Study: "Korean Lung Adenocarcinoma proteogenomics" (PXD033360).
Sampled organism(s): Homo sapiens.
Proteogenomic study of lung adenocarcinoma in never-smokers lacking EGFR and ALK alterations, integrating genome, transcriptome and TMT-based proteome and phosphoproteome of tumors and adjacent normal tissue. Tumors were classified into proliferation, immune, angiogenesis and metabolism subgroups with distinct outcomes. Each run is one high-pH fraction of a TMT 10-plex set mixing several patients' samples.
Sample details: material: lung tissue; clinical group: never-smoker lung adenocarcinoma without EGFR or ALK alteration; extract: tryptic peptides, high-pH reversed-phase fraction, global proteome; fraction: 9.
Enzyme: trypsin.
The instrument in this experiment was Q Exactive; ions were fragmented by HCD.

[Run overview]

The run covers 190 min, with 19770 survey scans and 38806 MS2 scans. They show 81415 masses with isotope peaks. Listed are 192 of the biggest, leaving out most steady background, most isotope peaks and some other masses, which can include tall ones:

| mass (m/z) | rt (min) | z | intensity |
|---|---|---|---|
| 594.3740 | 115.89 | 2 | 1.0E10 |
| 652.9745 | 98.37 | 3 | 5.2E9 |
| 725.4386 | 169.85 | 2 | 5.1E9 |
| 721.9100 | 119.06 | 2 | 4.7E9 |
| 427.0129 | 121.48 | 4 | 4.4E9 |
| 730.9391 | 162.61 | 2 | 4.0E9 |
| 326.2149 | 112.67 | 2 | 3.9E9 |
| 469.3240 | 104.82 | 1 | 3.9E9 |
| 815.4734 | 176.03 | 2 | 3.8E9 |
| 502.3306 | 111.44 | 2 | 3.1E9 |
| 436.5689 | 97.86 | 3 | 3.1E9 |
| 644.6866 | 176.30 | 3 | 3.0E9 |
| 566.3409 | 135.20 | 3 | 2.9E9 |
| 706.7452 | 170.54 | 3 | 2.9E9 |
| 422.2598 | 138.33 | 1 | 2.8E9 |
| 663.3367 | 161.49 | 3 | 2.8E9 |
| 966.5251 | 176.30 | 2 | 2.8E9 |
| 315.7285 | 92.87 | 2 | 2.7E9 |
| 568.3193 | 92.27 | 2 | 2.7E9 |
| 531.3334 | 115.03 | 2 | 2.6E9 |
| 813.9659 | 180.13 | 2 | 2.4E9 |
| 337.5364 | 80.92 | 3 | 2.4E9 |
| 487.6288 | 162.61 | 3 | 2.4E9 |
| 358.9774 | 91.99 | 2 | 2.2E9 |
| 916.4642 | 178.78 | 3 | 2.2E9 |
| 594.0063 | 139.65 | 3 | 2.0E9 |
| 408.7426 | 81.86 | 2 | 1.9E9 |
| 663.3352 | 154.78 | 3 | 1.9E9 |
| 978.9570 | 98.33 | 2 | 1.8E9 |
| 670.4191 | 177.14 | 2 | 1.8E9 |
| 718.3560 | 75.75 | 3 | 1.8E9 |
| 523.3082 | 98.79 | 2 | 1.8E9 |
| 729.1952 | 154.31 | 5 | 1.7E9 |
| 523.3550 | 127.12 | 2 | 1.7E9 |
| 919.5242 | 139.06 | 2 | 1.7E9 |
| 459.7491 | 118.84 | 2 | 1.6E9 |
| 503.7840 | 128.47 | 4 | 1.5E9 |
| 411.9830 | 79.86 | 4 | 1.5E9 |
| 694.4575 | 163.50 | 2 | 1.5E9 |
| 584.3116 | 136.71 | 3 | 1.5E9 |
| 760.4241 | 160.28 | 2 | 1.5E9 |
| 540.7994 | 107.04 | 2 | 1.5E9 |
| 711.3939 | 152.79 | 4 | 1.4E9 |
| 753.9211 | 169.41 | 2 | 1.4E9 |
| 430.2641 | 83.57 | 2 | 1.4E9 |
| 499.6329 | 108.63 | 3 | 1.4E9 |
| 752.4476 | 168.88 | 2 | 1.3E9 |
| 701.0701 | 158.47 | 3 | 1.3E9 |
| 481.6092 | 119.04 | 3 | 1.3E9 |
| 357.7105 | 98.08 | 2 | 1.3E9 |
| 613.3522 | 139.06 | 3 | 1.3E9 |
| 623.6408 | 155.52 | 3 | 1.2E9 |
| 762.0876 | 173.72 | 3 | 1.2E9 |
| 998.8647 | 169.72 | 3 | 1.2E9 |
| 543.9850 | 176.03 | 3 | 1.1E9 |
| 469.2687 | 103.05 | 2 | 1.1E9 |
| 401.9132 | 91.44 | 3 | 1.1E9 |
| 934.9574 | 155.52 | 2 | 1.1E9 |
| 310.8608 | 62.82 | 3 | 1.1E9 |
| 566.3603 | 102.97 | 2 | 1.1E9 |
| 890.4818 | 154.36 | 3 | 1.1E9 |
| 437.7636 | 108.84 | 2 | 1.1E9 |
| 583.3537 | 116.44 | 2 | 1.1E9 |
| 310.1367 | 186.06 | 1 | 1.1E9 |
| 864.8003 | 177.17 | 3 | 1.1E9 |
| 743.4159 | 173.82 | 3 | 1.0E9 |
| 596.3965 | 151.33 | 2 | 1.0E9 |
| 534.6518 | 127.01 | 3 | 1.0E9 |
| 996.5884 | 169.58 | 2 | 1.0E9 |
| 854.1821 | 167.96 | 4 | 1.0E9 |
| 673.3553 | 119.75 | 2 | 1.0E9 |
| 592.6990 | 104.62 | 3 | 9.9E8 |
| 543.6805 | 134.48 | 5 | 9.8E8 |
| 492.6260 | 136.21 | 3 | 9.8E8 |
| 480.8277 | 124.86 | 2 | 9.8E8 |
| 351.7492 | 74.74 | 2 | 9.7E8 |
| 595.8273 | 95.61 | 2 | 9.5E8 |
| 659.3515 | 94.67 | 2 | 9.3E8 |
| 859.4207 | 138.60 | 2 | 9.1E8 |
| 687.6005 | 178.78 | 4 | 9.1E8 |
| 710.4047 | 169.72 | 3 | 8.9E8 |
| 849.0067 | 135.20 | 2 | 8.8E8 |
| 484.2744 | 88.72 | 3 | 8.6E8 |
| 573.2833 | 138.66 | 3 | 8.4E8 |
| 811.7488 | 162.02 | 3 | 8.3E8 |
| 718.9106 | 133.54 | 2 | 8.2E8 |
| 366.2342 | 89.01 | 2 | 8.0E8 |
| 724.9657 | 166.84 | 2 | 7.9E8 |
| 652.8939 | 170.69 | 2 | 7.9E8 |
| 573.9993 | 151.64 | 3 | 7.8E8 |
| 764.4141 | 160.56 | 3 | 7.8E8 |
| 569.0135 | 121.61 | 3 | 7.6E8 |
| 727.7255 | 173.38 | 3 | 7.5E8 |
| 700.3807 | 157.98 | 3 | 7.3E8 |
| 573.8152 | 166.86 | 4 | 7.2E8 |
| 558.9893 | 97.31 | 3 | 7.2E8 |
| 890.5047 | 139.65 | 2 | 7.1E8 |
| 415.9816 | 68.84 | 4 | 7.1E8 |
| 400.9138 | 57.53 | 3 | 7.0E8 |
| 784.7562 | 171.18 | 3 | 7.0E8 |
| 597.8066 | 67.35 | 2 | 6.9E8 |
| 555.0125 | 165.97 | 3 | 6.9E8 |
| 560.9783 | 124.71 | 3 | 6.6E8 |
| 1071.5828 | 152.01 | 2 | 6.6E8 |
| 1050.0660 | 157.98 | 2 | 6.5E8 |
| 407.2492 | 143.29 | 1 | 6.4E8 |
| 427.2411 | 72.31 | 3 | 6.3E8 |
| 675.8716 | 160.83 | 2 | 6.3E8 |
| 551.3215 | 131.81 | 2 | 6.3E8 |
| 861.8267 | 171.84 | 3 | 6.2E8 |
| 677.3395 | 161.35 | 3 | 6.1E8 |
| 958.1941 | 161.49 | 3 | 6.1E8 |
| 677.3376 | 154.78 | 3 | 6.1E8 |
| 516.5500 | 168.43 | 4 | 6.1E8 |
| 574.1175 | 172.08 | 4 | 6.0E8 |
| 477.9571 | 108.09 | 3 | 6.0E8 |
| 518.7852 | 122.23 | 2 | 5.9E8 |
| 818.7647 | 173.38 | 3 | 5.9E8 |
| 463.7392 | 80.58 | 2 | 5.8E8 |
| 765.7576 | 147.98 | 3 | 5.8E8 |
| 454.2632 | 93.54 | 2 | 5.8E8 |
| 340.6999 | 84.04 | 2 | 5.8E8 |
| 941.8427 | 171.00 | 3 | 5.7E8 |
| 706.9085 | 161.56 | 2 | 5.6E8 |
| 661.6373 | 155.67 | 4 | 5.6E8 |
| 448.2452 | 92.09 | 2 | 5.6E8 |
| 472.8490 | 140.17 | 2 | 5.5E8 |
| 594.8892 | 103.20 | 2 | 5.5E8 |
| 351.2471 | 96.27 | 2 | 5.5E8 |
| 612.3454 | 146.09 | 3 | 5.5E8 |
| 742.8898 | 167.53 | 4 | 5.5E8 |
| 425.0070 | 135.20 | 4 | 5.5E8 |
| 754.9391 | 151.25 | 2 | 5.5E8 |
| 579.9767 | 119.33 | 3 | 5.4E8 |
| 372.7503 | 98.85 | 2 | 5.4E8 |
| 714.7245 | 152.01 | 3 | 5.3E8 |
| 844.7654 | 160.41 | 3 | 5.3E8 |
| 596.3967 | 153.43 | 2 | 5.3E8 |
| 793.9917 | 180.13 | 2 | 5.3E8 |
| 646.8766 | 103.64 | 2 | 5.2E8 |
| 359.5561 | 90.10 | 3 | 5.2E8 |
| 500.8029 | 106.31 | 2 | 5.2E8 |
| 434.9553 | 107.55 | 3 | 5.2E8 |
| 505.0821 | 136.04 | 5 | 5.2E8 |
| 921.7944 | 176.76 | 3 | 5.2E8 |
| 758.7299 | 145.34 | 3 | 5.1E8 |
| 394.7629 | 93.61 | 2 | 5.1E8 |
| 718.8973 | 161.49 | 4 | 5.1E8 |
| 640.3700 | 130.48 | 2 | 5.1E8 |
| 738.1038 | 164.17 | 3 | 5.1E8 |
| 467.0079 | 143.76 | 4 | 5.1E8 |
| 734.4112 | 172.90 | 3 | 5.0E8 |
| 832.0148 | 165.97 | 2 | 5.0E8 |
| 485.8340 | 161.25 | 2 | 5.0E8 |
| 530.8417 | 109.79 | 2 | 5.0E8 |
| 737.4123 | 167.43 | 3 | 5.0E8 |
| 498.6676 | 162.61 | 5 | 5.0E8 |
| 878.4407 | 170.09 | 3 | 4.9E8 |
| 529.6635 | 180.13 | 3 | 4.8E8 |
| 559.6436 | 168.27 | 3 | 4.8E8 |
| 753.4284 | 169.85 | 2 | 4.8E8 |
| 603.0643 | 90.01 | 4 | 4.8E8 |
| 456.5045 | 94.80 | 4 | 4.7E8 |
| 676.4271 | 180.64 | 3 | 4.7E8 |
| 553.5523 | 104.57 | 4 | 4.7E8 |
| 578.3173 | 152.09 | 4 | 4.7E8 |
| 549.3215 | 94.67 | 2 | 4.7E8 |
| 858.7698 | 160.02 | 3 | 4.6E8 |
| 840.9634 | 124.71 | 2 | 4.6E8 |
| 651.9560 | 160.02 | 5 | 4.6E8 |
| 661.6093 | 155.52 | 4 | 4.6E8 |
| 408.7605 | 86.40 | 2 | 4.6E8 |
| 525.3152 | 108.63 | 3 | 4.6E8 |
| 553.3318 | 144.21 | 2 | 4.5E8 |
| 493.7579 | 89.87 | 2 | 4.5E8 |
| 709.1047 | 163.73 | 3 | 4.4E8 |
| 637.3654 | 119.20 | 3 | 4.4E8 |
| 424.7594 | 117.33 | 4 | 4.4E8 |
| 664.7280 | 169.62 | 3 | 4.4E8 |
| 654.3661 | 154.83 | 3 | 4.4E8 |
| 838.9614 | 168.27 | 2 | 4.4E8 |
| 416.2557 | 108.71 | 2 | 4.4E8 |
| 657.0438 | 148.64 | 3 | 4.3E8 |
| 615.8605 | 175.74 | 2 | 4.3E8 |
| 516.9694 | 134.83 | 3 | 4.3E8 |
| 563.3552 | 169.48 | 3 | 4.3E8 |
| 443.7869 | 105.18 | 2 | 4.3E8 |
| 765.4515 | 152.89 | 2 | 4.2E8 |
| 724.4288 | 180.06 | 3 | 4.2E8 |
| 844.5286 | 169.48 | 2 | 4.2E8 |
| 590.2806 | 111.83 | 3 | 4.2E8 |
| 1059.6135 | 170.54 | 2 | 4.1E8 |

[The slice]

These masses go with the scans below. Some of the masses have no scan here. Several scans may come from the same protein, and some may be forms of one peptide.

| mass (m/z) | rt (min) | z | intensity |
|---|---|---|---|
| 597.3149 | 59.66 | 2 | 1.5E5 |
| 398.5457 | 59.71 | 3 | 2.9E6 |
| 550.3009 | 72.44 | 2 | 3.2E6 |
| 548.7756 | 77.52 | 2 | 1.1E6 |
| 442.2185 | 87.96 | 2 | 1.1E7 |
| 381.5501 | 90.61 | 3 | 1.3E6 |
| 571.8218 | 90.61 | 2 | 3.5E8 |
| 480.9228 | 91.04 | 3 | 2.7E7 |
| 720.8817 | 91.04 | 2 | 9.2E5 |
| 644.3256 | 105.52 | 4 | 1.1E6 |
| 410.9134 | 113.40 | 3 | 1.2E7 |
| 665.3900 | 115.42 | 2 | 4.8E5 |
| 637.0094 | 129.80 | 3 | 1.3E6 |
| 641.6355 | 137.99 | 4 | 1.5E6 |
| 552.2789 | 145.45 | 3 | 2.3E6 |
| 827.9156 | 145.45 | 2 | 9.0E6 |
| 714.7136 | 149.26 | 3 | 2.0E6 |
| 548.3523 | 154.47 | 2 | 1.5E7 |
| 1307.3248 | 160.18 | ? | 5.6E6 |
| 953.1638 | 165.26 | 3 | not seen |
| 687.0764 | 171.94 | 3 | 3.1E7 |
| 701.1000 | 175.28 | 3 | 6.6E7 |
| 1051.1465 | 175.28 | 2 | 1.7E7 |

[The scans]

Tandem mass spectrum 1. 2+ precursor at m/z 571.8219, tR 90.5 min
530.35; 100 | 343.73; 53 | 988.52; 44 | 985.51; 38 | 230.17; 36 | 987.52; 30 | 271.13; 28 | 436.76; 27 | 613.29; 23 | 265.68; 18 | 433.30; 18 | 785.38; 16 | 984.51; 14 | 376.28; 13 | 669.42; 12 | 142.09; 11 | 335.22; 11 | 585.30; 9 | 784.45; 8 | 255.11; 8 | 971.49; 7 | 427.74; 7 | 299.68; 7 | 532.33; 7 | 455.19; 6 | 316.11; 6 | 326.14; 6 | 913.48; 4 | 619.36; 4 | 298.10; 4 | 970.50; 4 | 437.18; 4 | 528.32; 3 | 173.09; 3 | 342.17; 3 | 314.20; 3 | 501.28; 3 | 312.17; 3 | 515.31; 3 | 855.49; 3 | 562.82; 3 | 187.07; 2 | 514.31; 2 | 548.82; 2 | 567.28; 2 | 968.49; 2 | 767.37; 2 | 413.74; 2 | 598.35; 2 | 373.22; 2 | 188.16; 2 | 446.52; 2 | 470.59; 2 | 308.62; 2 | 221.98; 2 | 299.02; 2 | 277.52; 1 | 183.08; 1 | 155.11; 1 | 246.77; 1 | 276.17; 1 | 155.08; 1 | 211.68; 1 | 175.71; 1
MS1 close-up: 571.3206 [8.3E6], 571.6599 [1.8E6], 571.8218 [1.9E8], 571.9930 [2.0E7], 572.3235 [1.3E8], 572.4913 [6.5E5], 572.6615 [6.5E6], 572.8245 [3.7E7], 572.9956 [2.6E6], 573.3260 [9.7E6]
Best candidate: [+42.0106]-VEADRPGK[+229.1629]
Reliability: 0.99
Protein: RNA-binding motif protein, X chromosome (RBMX, P38159) (or a close relative)
Peaks accounted for: 376.28 is y1+, 433.30 is y2+, 530.35 is y3+, 343.73 is y4++, 436.76 is y6++, 501.28 is y7++, 142.09 is b1+, 271.13 is b2+, 342.17 is b3+, 613.29 is b5+, 767.37 is b7+, 669.42 is y4-NH3+, 335.22 is y4-NH3++, 784.45 is y5-NH3+, 855.49 is y6-NH3+, 585.30 is a5+, 562.82 is parent-H2O++, 155.08 is internal PG, 187.07 is internal AD, 298.10 is internal EAD-H2O, 316.11 is internal EAD, 230.17 is whole tag

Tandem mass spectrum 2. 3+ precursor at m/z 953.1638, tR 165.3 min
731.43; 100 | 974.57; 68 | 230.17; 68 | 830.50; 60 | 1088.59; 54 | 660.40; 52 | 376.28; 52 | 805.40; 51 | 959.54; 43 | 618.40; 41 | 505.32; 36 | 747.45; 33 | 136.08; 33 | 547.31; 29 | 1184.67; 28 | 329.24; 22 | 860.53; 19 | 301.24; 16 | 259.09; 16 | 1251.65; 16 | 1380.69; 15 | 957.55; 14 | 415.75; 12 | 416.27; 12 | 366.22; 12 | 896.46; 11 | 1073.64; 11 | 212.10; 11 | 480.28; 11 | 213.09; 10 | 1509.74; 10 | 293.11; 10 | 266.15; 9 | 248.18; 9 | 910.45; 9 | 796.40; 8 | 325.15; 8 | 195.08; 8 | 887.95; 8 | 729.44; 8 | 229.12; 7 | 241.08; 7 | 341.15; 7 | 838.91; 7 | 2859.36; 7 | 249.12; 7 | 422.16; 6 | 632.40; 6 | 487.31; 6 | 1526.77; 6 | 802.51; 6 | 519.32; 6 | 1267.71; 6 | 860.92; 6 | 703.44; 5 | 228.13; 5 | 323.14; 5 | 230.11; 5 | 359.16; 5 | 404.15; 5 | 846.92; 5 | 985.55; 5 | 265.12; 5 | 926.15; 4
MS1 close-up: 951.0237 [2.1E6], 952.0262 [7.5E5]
Best candidate: [+229.1629]-VSMLAVEEYEEM[+15.9949]QVNLELEK[+229.1629]
Reliability: 0.90
Protein: Shootin-1 (SHTN1, A0MZ66)
Peaks accounted for: 376.28 is y1+, 505.32 is y2+, 618.40 is y3+, 747.45 is y4+, 860.53 is y5+, 974.57 is y6+, 1073.64 is y7+, 329.24 is b1+, 416.27 is b2+, 547.31 is b3+, 660.40 is b4+, 731.43 is b5+, 830.50 is b6+, 959.54 is b7+, 1088.59 is b8+, 1251.65 is b9+, 1380.69 is b10+, 1509.74 is b11+, 487.31 is y2-H2O+, 729.44 is y4-H2O+, 957.55 is y6-NH3+, 1184.67 is y8-NH3+, 301.24 is a1+, 519.32 is a3+, 632.40 is a4+, 703.44 is a5+, 802.51 is a6+, 228.13 is internal QV, 229.12 is internal VE, 241.08 is internal EE-H2O, 259.09 is internal EE, 265.12 is internal EY-CO, 293.11 is internal EY, 404.15 is internal EEY-H2O, 422.16 is internal EEY, 136.08 is Imm-Y, 230.17 is whole tag

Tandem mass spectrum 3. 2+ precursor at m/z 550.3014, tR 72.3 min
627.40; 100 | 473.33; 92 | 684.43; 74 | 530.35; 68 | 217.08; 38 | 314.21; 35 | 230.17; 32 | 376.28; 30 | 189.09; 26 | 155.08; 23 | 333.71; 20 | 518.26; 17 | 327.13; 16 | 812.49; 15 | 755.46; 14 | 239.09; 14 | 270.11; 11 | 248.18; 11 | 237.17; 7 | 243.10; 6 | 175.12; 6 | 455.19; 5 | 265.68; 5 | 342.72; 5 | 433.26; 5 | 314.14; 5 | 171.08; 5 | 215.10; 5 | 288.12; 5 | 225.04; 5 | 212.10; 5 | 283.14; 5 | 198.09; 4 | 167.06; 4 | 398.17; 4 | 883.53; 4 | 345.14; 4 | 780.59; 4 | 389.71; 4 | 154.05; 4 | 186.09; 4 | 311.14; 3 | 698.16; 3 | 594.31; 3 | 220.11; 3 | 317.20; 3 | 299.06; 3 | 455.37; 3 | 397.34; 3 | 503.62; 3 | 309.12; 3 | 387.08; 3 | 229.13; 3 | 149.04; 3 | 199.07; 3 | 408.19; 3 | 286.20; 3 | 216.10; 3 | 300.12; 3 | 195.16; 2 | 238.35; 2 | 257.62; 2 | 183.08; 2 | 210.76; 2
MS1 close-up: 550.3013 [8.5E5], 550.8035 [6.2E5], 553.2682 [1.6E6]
Best candidate: SEAGAGPGPK[+229.1629]
Reliability: 0.99
Protein: Immortalization up-regulated protein (IMUP, Q9GZP8)
Peaks accounted for: 376.28 is y1+, 473.33 is y2+, 530.35 is y3+, 627.40 is y4+, 684.43 is y5+, 342.72 is y5++, 755.46 is y6+, 812.49 is y7+, 883.53 is y8+, 217.08 is b2+, 288.12 is b3+, 345.14 is b4+, 199.07 is b2-H2O+, 270.11 is b3-H2O+, 327.13 is b4-H2O+, 398.17 is b5-H2O+, 455.19 is b6-H2O+, 189.09 is a2+, 155.08 is internal GP, 186.09 is internal GAG, 212.10 is internal GPG, 283.14 is internal GAGP, 230.17 is whole tag

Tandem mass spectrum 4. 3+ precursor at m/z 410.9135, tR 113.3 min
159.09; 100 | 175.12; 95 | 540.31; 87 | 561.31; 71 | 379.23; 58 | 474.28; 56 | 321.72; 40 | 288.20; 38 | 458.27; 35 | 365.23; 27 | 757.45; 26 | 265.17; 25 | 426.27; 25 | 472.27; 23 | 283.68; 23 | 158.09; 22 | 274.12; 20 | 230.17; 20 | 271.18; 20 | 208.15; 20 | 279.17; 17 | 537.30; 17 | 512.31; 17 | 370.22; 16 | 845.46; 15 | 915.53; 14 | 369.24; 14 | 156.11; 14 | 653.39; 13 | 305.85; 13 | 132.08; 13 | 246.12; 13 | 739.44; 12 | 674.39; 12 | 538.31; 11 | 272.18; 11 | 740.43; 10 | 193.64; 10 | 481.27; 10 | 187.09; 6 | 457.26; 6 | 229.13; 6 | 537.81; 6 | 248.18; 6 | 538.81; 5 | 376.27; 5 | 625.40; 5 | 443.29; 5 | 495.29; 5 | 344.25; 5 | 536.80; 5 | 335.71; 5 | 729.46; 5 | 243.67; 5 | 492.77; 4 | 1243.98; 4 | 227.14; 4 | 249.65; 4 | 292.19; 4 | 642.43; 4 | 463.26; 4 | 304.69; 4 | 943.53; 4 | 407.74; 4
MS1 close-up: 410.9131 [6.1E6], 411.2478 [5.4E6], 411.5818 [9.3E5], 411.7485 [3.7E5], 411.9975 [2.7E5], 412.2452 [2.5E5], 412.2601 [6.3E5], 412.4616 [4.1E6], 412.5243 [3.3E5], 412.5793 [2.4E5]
Best candidate: [+229.1629]-RGNLSWLR
Reliability: 0.99
Protein: Osteoclast-stimulating factor 1 (OSTF1, Q92882)
Peaks accounted for: 175.12 is y1+, 288.20 is y2+, 474.28 is y3+, 561.31 is y4+, 674.39 is y5+, 845.46 is y7+, 193.64 is b1++, 443.29 is b2+, 279.17 is b3++, 335.71 is b4++, 757.45 is b5+, 379.23 is b5++, 943.53 is b6+, 472.27 is b6++, 158.09 is y1-NH3+, 271.18 is y2-NH3+, 457.26 is y3-NH3+, 229.13 is y3-NH3++, 426.27 is b2-NH3+, 540.31 is b3-NH3+, 653.39 is b4-NH3+, 739.44 is b5-H2O+, 740.43 is b5-NH3+, 370.22 is b5-H2O++, 463.26 is b6-H2O++, 729.46 is a5+, 915.53 is a6+, 246.12 is internal SW-CO, 274.12 is internal SW, 159.09 is Imm-W, 230.17 is whole tag

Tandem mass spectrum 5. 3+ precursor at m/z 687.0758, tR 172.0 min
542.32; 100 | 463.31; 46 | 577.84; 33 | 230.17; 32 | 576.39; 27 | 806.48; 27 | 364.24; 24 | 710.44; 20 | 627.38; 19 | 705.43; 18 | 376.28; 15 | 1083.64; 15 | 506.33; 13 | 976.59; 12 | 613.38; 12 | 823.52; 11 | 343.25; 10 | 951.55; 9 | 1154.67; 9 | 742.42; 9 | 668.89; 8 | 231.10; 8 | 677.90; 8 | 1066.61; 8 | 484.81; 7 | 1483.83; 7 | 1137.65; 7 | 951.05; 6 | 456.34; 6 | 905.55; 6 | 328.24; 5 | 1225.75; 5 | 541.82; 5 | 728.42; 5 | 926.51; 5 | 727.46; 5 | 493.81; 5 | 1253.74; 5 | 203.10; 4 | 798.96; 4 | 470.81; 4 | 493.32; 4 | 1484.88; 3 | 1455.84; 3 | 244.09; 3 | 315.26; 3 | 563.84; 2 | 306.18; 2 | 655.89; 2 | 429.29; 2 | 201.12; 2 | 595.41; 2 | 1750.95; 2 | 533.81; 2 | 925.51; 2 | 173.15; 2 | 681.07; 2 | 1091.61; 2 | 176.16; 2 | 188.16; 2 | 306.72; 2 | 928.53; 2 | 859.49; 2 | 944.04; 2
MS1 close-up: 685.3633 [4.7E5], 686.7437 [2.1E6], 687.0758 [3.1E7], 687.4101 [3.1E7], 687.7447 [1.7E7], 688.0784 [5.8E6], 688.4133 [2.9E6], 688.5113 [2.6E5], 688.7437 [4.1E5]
Best candidate: [+229.1629]-IIRDLQDAVTELSK[+229.1629]
Reliability: 0.99
Protein: FYVE and coiled-coil domain-containing protein 1 (FYCO1, Q9BQS8)
Peaks accounted for: 376.28 is y1+, 463.31 is y2+, 576.39 is y3+, 705.43 is y4+, 806.48 is y5+, 905.55 is y6+, 976.59 is y7+, 1091.61 is y8+, 343.25 is b1+, 456.34 is b2+, 306.72 is b3++, 727.46 is b4+, 364.24 is b4++, 484.81 is b6++, 1083.64 is b7+, 542.32 is b7++, 1154.67 is b8+, 577.84 is b8++, 1253.74 is b9+, 627.38 is b9++, 677.90 is b10++, 1483.83 is b11+, 742.42 is b11++, 798.96 is b12++, 595.41 is b3-NH3+, 710.44 is b4-NH3+, 823.52 is b5-NH3+, 1066.61 is b7-NH3+, 533.81 is b7-NH3++, 1137.65 is b8-NH3+, 668.89 is b10-H2O++, 315.26 is a1+, 1225.75 is a9+, 1455.84 is a11+, 681.07 is parent-H2O+++, 201.12 is internal VT, 203.10 is internal TE-CO, 231.10 is internal TE, 244.09 is internal QD, 230.17 is whole tag

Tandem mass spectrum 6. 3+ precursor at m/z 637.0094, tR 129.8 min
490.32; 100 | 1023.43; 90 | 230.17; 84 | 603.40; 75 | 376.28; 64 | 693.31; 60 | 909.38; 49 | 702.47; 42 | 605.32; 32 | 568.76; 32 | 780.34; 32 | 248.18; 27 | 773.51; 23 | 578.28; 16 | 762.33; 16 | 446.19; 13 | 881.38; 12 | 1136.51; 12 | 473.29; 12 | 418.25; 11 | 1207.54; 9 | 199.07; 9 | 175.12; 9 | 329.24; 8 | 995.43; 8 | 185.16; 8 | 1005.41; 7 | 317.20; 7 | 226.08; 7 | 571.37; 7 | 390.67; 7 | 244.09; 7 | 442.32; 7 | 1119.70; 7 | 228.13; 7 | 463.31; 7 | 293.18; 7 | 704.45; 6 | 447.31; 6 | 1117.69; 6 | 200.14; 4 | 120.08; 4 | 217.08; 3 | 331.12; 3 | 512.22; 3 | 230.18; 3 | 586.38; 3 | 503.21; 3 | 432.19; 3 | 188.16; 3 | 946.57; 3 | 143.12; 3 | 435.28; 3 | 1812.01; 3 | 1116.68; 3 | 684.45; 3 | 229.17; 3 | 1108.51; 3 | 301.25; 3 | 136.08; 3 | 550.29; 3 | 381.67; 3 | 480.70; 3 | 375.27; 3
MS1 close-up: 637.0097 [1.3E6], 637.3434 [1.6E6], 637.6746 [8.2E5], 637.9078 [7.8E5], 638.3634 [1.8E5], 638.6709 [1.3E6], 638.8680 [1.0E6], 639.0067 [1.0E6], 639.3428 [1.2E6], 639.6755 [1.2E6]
Best candidate: [+229.1629]-STC[+57.0215]DSENLAVINK[+229.1629]
Reliability: 0.99
Protein: Transcriptional repressor NF-X1 (NFX1, Q12986)
Peaks accounted for: 376.28 is y1+, 490.32 is y2+, 603.40 is y3+, 702.47 is y4+, 773.51 is y5+, 317.20 is b1+, 418.25 is b2+, 578.28 is b3+, 693.31 is b4+, 780.34 is b5+, 909.38 is b6+, 1023.43 is b7+, 1136.51 is b8+, 1207.54 is b9+, 473.29 is y2-NH3+, 586.38 is y3-NH3+, 762.33 is b5-H2O+, 1005.41 is b7-H2O+, 550.29 is a3+, 881.38 is a6+, 995.43 is a7+, 1108.51 is a8+, 199.07 is internal SE-H2O, 200.14 is internal NL-CO, 217.08 is internal SE, 226.08 is internal EN-H2O, 228.13 is internal NL, 244.09 is internal EN, 331.12 is internal SEN, 230.17 is whole tag

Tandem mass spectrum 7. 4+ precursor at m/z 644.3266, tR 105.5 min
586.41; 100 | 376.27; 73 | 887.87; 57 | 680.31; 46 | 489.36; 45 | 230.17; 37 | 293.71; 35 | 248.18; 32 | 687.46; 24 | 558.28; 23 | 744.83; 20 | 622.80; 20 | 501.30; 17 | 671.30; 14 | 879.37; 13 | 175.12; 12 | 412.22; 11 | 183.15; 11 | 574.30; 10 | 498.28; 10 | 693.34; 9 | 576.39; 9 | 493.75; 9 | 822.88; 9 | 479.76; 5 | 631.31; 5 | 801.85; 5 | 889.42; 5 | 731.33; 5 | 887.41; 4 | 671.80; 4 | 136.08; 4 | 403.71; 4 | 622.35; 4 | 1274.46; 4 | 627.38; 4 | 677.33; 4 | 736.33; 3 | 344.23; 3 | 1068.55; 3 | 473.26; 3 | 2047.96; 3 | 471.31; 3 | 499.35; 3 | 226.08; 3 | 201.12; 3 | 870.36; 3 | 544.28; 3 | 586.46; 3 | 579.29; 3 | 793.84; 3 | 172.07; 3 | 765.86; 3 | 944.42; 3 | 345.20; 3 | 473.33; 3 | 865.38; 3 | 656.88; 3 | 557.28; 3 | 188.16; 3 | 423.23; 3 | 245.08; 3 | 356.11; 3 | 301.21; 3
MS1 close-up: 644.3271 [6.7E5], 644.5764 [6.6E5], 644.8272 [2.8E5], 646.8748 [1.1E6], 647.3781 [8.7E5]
Best candidate: [+229.1629]-RDHANYEEDENGDITPIK[+229.1629]
Reliability: 0.99
Protein: M-phase phosphoprotein 6 (MPHOSPH6, Q99547)
Peaks accounted for: 376.27 is y1+, 489.36 is y2+, 586.41 is y3+, 293.71 is y3++, 687.46 is y4+, 344.23 is y4++, 501.30 is b2+, 412.22 is b5++, 493.75 is b6++, 558.28 is b7++, 622.80 is b8++, 680.31 is b9++, 744.83 is b10++, 801.85 is b11++, 887.87 is b13++, 944.42 is b14++, 403.71 is b5-NH3++, 671.30 is b9-H2O++, 671.80 is b9-NH3++, 879.37 is b13-NH3++, 172.07 is internal NG, 245.08 is internal ED, 136.08 is Imm-Y, 230.17 is whole tag

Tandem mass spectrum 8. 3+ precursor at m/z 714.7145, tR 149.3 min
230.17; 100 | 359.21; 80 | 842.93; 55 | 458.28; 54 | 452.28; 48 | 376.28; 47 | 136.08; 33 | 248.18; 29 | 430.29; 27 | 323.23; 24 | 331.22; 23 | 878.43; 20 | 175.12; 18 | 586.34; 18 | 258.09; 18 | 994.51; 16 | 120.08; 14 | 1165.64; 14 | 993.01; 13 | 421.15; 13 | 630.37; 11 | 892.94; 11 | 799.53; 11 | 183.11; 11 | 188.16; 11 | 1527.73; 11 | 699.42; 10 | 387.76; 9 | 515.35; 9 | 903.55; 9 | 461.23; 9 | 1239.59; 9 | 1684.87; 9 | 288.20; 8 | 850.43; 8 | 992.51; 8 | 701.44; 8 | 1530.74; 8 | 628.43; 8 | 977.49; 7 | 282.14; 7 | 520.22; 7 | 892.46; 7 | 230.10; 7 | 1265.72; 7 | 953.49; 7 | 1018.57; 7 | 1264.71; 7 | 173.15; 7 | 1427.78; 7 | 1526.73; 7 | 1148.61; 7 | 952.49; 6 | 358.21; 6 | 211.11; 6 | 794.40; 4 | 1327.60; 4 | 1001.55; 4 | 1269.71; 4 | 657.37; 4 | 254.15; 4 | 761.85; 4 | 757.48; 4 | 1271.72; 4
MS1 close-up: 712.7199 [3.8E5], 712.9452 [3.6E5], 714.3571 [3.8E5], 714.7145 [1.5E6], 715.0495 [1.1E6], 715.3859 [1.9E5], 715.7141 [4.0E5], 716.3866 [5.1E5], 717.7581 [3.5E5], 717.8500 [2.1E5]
Best candidate: [+229.1629]-EVPC[+57.0215]YVFDEELRK[+229.1629]
Reliability: 0.99
Protein: Cation-independent mannose-6-phosphate receptor (IGF2R, P11717)
Peaks accounted for: 376.28 is y1+, 323.23 is y3++, 387.76 is y4++, 903.55 is y5+, 452.28 is y5++, 1018.57 is y6+, 1165.64 is y7+, 1264.71 is y8+, 1427.78 is y9+, 794.40 is y10++, 1684.87 is y11+, 842.93 is y11++, 892.46 is y12++, 359.21 is b1+, 458.28 is b2+, 878.43 is b5+, 977.49 is b6+, 1239.59 is b8+, 515.35 is y2-NH3+, 628.43 is y3-NH3+, 757.48 is y4-NH3+, 1001.55 is y6-NH3+, 1148.61 is y7-NH3+, 331.22 is a1+, 430.29 is a2+, 850.43 is a5+, 230.10 is internal PC[+57.0215]-CO, 258.09 is internal PC[+57.0215], 421.15 is internal PC[+57.0215]Y, 520.22 is internal VPC[+57.0215]Y, 120.08 is Imm-F, 136.08 is Imm-Y, 230.17 is whole tag, 1265.72 is y8+ iso1

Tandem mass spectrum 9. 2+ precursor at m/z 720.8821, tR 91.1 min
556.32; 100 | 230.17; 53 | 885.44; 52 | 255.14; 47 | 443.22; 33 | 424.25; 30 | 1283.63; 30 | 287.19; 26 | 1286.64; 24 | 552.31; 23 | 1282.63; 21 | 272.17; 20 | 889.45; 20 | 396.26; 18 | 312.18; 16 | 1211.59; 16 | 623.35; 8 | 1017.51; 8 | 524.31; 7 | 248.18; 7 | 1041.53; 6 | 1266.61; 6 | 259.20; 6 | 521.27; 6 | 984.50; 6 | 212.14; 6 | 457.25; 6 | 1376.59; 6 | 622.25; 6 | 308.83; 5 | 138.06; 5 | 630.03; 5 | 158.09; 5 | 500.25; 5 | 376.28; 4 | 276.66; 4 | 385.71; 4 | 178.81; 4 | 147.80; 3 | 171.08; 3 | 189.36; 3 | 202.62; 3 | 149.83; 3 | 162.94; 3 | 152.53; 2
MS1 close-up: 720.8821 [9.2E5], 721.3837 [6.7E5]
Best candidate: [+229.1629]-GHQAFDVGQPR
Reliability: 0.99
Protein: Cation-independent mannose-6-phosphate receptor (IGF2R, P11717)
Peaks accounted for: 272.17 is y2+, 457.25 is y4+, 556.32 is y5+, 889.45 is y8+, 1017.51 is y9+, 287.19 is b1+, 424.25 is b2+, 552.31 is b3+, 623.35 is b4+, 385.71 is b5++, 885.44 is b6+, 443.22 is b6++, 1041.53 is b8+, 521.27 is b8++, 158.09 is y1-NH3+, 255.14 is y2-NH3+, 500.25 is y9-H2O++, 259.20 is a1+, 396.26 is a2+, 524.31 is a3+, 230.17 is whole tag

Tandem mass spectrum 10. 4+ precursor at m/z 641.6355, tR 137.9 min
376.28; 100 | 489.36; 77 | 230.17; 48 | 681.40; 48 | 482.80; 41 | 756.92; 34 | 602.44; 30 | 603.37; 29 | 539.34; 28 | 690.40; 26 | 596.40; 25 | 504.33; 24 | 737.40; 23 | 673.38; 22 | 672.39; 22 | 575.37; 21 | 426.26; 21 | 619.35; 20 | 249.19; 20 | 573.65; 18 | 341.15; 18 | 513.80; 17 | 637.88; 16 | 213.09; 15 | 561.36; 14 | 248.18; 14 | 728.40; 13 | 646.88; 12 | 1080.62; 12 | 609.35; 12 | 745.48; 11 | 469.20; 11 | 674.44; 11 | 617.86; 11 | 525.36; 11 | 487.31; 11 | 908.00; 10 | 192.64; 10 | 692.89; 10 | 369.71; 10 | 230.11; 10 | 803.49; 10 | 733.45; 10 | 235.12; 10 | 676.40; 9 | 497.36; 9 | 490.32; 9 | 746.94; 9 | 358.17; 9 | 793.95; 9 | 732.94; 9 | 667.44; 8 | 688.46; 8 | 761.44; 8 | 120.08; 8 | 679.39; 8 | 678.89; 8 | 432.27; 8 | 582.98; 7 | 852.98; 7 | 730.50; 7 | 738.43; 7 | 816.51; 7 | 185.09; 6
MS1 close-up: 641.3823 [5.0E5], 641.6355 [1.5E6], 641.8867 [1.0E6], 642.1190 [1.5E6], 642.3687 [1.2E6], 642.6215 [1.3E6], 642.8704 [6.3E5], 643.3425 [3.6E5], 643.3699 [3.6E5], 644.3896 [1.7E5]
Best candidate: [+229.1629]-RQSHLLLQSSIPDQQLLK[+229.1629] selected as M+1
Reliability: 0.99
Protein: Shootin-1 (SHTN1, A0MZ66)
Peaks accounted for: 376.28 is y1+, 489.36 is y2+, 602.44 is y3+, 730.50 is y4+, 738.43 is b4+, 369.71 is b4++, 426.26 is b5++, 482.80 is b6++, 539.34 is b7++, 603.37 is b8++, 646.88 is b9++, 690.40 is b10++, 746.94 is b11++, 852.98 is b13++, 637.88 is b9-H2O++, 681.40 is b10-H2O++, 908.00 is b14-H2O++, 185.09 is internal PD-CO, 213.09 is internal PD, 341.15 is internal PDQ, 469.20 is internal PDQQ, 230.17 is whole tag

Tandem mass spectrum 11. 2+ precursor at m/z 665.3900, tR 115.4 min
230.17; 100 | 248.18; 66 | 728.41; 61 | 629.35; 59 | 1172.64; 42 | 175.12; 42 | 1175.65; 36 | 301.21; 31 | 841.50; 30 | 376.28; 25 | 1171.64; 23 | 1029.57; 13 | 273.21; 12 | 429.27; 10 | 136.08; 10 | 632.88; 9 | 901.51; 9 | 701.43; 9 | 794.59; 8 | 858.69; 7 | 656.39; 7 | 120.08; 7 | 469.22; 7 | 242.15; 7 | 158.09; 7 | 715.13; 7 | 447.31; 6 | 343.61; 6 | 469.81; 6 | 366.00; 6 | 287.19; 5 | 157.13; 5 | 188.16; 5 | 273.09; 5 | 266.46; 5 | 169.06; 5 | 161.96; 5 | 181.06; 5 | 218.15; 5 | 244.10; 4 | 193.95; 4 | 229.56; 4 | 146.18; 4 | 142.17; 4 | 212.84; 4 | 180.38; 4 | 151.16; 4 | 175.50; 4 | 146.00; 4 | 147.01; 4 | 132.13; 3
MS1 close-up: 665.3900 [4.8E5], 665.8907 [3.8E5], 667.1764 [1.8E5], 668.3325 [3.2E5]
Best candidate: [+229.1629]-AQAEVLQSVR
Reliability: 0.98
Protein: F-BAR and double SH3 domains protein 1 (FCHSD1, Q86WN1)
Peaks accounted for: 175.12 is y1+, 701.43 is y6+, 901.51 is y8+, 1029.57 is y9+, 301.21 is b1+, 429.27 is b2+, 629.35 is b4+, 728.41 is b5+, 841.50 is b6+, 158.09 is y1-NH3+, 273.21 is a1+, 656.39 is parent-H2O++, 230.17 is whole tag

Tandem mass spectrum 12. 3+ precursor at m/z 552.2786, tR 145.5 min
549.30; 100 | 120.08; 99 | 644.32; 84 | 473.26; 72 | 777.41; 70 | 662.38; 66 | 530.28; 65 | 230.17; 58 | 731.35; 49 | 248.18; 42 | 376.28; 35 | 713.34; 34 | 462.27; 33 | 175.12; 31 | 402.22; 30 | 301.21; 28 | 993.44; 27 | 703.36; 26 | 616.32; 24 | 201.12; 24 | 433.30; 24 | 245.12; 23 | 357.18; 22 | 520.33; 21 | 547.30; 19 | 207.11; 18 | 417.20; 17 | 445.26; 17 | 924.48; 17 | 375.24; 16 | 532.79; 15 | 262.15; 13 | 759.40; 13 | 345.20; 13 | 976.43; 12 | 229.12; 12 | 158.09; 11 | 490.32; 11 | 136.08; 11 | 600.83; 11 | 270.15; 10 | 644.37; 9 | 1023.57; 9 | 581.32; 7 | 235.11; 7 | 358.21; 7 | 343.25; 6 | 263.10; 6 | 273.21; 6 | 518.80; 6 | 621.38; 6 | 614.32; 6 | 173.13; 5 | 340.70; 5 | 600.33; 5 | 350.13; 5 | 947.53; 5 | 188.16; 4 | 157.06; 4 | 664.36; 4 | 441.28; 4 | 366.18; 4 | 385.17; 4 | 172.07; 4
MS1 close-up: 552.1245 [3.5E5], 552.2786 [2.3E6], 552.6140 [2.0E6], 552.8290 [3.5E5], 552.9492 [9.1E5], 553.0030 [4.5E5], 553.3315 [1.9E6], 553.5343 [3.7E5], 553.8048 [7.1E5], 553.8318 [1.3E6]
Best candidate: [+229.1629]-DGAGNSFDLSSLSR
Reliability: 0.99
Protein: Cation-independent mannose-6-phosphate receptor (IGF2R, P11717)
Peaks accounted for: 175.12 is y1+, 262.15 is y2+, 375.24 is y3+, 462.27 is y4+, 549.30 is y5+, 662.38 is y6+, 777.41 is y7+, 924.48 is y8+, 345.20 is b1+, 402.22 is b2+, 473.26 is b3+, 530.28 is b4+, 644.32 is b5+, 731.35 is b6+, 993.44 is b8+, 158.09 is y1-NH3+, 245.12 is y2-NH3+, 358.21 is y3-NH3+, 644.37 is y6-H2O+, 759.40 is y7-H2O+, 713.34 is b6-H2O+, 976.43 is b8-NH3+, 445.26 is a3+, 616.32 is a5+, 703.36 is a6+, 172.07 is internal GN, 173.13 is internal LS-CO, 201.12 is internal LS, 207.11 is internal SF-CO, 229.12 is internal DL, 235.11 is internal SF, 263.10 is internal FD, 350.13 is internal SFD, 120.08 is Imm-F, 230.17 is whole tag

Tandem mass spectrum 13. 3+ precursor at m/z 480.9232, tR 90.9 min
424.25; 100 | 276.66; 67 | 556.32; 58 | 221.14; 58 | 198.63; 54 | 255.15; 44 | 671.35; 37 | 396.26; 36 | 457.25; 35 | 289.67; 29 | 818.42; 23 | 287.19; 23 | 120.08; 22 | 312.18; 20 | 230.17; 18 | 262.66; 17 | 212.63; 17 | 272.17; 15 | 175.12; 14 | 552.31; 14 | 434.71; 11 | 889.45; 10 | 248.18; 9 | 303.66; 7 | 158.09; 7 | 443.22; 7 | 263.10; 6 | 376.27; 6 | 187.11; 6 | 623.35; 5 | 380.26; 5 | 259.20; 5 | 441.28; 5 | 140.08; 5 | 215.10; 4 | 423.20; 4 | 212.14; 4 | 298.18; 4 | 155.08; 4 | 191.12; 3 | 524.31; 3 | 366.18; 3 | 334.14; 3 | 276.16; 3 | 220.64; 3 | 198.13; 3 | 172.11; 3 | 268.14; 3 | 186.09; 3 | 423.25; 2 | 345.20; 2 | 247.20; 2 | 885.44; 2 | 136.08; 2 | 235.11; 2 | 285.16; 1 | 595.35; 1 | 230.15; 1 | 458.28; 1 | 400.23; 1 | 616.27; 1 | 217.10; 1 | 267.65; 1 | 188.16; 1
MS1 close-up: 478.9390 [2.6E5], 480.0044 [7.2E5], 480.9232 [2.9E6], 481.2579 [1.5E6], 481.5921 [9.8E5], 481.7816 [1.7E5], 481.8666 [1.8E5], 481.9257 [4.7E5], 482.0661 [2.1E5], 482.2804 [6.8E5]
The same neutral mass as scan 9, at another charge and at about the same time. The peaks in common include scan 9's b3+, b4+, b6+, b6++, y2+, y4+, y5+ and y8+.
Best candidate: [+229.1629]-GHQAFDVGQPR
Reliability: 0.99
Protein: Cation-independent mannose-6-phosphate receptor (IGF2R, P11717)
Peaks accounted for: 175.12 is y1+, 272.17 is y2+, 400.23 is y3+, 457.25 is y4+, 556.32 is y5+, 671.35 is y6+, 818.42 is y7+, 889.45 is y8+, 287.19 is b1+, 424.25 is b2+, 212.63 is b2++, 552.31 is b3+, 276.66 is b3++, 623.35 is b4+, 312.18 is b4++, 885.44 is b6+, 443.22 is b6++, 158.09 is y1-NH3+, 255.15 is y2-NH3+, 267.65 is b3-H2O++, 268.14 is b3-NH3++, 303.66 is b4-NH3++, 434.71 is b6-NH3++, 259.20 is a1+, 396.26 is a2+, 524.31 is a3+, 595.35 is a4+, 186.09 is internal GQ, 187.11 is internal DV-CO, 215.10 is internal DV, 235.11 is internal FD-CO, 263.10 is internal FD, 285.16 is internal VGQ, 334.14 is internal AFD, 120.08 is Imm-F, 230.17 is whole tag

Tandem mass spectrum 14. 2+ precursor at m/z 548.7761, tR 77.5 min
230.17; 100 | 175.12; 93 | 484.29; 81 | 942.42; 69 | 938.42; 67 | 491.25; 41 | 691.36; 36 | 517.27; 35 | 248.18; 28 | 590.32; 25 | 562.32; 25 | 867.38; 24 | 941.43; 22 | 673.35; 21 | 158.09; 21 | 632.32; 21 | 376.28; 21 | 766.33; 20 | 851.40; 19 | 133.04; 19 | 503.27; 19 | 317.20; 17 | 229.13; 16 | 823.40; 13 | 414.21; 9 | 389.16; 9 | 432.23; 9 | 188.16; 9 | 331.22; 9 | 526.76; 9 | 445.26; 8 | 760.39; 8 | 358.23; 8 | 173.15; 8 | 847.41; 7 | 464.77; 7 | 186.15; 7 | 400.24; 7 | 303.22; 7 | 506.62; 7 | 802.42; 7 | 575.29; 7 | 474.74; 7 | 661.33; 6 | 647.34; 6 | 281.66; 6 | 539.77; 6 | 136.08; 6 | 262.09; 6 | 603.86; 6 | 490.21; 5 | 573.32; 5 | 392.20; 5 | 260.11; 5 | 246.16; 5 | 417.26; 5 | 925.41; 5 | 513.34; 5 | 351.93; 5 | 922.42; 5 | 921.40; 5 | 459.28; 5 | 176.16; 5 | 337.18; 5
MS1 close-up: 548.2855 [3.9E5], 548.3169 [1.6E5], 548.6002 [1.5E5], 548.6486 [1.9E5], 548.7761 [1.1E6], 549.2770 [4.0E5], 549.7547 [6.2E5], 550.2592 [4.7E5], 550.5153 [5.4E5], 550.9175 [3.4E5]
Best candidate: [+229.1629]-TC[+57.0215]VTC[+57.0215]AR
Reliability: 0.99
Protein: Filamin-binding LIM protein 1 (FBLIM1, Q8WUP2)
Peaks accounted for: 175.12 is y1+, 246.16 is y2+, 766.33 is y6+, 331.22 is b1+, 491.25 is b2+, 590.32 is b3+, 691.36 is b4+, 851.40 is b5+, 158.09 is y1-NH3+, 229.13 is y2-NH3+, 389.16 is y3-NH3+, 490.21 is y4-NH3+, 673.35 is b4-H2O+, 303.22 is a1+, 562.32 is a3+, 823.40 is a5+, 539.77 is parent-H2O++, 133.04 is Imm-C(cam), 230.17 is whole tag

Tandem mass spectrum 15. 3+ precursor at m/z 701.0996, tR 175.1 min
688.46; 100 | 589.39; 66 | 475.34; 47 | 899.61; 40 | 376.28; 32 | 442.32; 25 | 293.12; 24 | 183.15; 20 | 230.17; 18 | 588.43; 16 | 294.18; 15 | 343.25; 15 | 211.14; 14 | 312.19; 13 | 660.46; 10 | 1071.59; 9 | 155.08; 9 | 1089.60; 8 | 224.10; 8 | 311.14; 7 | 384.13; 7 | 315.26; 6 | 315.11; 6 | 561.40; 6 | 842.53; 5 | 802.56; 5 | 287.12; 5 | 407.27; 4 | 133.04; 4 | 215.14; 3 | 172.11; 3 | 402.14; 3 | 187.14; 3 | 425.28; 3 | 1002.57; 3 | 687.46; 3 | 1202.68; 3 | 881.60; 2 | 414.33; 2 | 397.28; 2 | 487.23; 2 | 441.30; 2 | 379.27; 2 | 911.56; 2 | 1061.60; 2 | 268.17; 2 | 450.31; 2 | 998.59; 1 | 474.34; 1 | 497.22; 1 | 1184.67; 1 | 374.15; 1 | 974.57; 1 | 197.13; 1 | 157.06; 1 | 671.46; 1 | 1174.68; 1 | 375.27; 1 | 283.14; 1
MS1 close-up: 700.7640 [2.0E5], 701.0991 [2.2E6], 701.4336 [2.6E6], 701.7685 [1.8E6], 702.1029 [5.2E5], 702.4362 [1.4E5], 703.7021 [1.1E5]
Best candidate: [+229.1629]-IVFVPGC[+57.0215]SIPLTIVK[+229.1629]
Reliability: 0.99
Protein: Arginine--tRNA ligase, cytoplasmic (RARS1, P54136)
Peaks accounted for: 376.28 is y1+, 475.34 is y2+, 588.43 is y3+, 802.56 is y5+, 899.61 is y6+, 450.31 is y6++, 343.25 is b1+, 442.32 is b2+, 589.39 is b3+, 688.46 is b4+, 842.53 is b6+, 1002.57 is b7+, 1089.60 is b8+, 1202.68 is b9+, 671.46 is y4-H2O+, 881.60 is y6-H2O+, 441.30 is y6-H2O++, 1071.59 is b8-H2O+, 1184.67 is b9-H2O+, 315.26 is a1+, 414.33 is a2+, 561.40 is a3+, 660.46 is a4+, 974.57 is a7+, 1061.60 is a8+, 1174.68 is a9+, 155.08 is internal PG, 183.15 is internal IP-CO, 187.14 is internal LT-CO, 197.13 is internal VP, 211.14 is internal IP, 215.14 is internal LT, 294.18 is internal PLT-H2O, 312.19 is internal PLT, 315.11 is internal PGC[+57.0215], 402.14 is internal PGC[+57.0215]S, 425.28 is internal IPLT, 133.04 is Imm-C(cam), 230.17 is whole tag

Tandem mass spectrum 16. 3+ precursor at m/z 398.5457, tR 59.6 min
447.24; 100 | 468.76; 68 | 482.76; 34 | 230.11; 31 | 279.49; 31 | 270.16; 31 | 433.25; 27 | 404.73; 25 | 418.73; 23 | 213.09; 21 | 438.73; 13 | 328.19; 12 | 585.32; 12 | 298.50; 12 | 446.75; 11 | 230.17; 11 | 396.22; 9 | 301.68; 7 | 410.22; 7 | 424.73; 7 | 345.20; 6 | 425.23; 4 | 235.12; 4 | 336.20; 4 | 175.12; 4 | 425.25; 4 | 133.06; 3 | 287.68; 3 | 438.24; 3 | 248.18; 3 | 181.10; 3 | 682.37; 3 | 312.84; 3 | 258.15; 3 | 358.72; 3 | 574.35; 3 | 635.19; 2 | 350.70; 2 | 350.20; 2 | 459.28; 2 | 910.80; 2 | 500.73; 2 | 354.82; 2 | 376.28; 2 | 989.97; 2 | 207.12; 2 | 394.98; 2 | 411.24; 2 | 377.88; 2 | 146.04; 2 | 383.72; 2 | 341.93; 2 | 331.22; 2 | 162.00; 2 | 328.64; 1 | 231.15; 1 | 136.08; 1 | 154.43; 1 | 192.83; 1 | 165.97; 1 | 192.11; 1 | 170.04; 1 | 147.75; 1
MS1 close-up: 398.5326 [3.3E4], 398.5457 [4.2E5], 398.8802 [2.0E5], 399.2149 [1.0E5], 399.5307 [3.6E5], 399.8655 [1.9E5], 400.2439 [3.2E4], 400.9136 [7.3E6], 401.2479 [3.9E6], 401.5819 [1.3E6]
Best candidate: [+229.1629]-DRTPHGAPN
Reliability: 0.99
Protein: Gamma-parvin (PARVG, Q9HBI0)
Peaks accounted for: 133.06 is y1+, 230.11 is y2+, 345.20 is b1+, 301.68 is b3++, 350.20 is b4++, 418.73 is b5++, 447.24 is b6++, 482.76 is b7++, 213.09 is y2-NH3+, 585.32 is b3-NH3+, 682.37 is b4-NH3+, 410.22 is b5-NH3++, 438.24 is b6-H2O++, 438.73 is b6-NH3++, 574.35 is a3+, 207.12 is internal PH-CO, 235.12 is internal PH, 258.15 is internal RT, 230.17 is whole tag

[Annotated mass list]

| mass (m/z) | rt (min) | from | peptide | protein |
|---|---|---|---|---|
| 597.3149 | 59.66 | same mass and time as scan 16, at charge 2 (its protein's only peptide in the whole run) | [+229.1629]-DRTPHGAPN | PARVG (rests on one peptide) |
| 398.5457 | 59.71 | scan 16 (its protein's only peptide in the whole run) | [+229.1629]-DRTPHGAPN | PARVG (rests on one peptide) |
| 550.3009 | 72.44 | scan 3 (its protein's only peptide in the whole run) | SEAGAGPGPK[+229.1629] | IMUP (rests on one peptide) |
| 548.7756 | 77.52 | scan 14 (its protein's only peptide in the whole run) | [+229.1629]-TC[+57.0215]VTC[+57.0215]AR | FBLIM1 (rests on one peptide) |
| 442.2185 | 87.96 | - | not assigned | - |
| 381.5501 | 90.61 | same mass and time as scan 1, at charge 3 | [+42.0106]-VEADRPGK[+229.1629] | RBMX (or a close relative) |
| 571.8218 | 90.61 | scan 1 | [+42.0106]-VEADRPGK[+229.1629] | RBMX (or a close relative) |
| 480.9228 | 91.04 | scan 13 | [+229.1629]-GHQAFDVGQPR | IGF2R |
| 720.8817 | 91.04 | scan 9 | [+229.1629]-GHQAFDVGQPR | IGF2R |
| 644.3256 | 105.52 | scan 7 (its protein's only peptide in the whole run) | [+229.1629]-RDHANYEEDENGDITPIK[+229.1629] | MPHOSPH6 (rests on one peptide) |
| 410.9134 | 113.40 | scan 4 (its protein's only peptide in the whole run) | [+229.1629]-RGNLSWLR | OSTF1 (rests on one peptide) |
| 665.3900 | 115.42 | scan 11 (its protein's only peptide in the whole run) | [+229.1629]-AQAEVLQSVR | FCHSD1 (rests on one peptide) |
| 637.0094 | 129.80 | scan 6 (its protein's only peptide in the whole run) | [+229.1629]-STC[+57.0215]DSENLAVINK[+229.1629] | NFX1 (rests on one peptide) |
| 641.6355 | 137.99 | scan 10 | [+229.1629]-RQSHLLLQSSIPDQQLLK[+229.1629] selected as M+1 | SHTN1 |
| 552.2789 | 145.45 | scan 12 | [+229.1629]-DGAGNSFDLSSLSR | IGF2R |
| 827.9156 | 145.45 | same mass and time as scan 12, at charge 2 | [+229.1629]-DGAGNSFDLSSLSR | IGF2R |
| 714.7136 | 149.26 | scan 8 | [+229.1629]-EVPC[+57.0215]YVFDEELRK[+229.1629] | IGF2R |
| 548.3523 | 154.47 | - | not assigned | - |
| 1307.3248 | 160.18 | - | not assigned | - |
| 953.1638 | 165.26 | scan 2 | [+229.1629]-VSMLAVEEYEEM[+15.9949]QVNLELEK[+229.1629] | SHTN1 |
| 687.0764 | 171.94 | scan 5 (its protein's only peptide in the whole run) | [+229.1629]-IIRDLQDAVTELSK[+229.1629] | FYCO1 (rests on one peptide) |
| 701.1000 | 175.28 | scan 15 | [+229.1629]-IVFVPGC[+57.0215]SIPLTIVK[+229.1629] | RARS1 |
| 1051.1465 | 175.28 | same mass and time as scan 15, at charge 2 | [+229.1629]-IVFVPGC[+57.0215]SIPLTIVK[+229.1629] | RARS1 |

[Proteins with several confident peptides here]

- Scans 2 and 10: 2 peptides of Shootin-1 (SHTN1, A0MZ66). These scans cover residues 206-225 and 247-264 of its 631 residues.
- Scans 8, 9, 12 and 13: 3 peptides of Cation-independent mannose-6-phosphate receptor (IGF2R, P11717). These scans cover residues 171-183, 239-249 and 1373-1386 of its 2491 residues.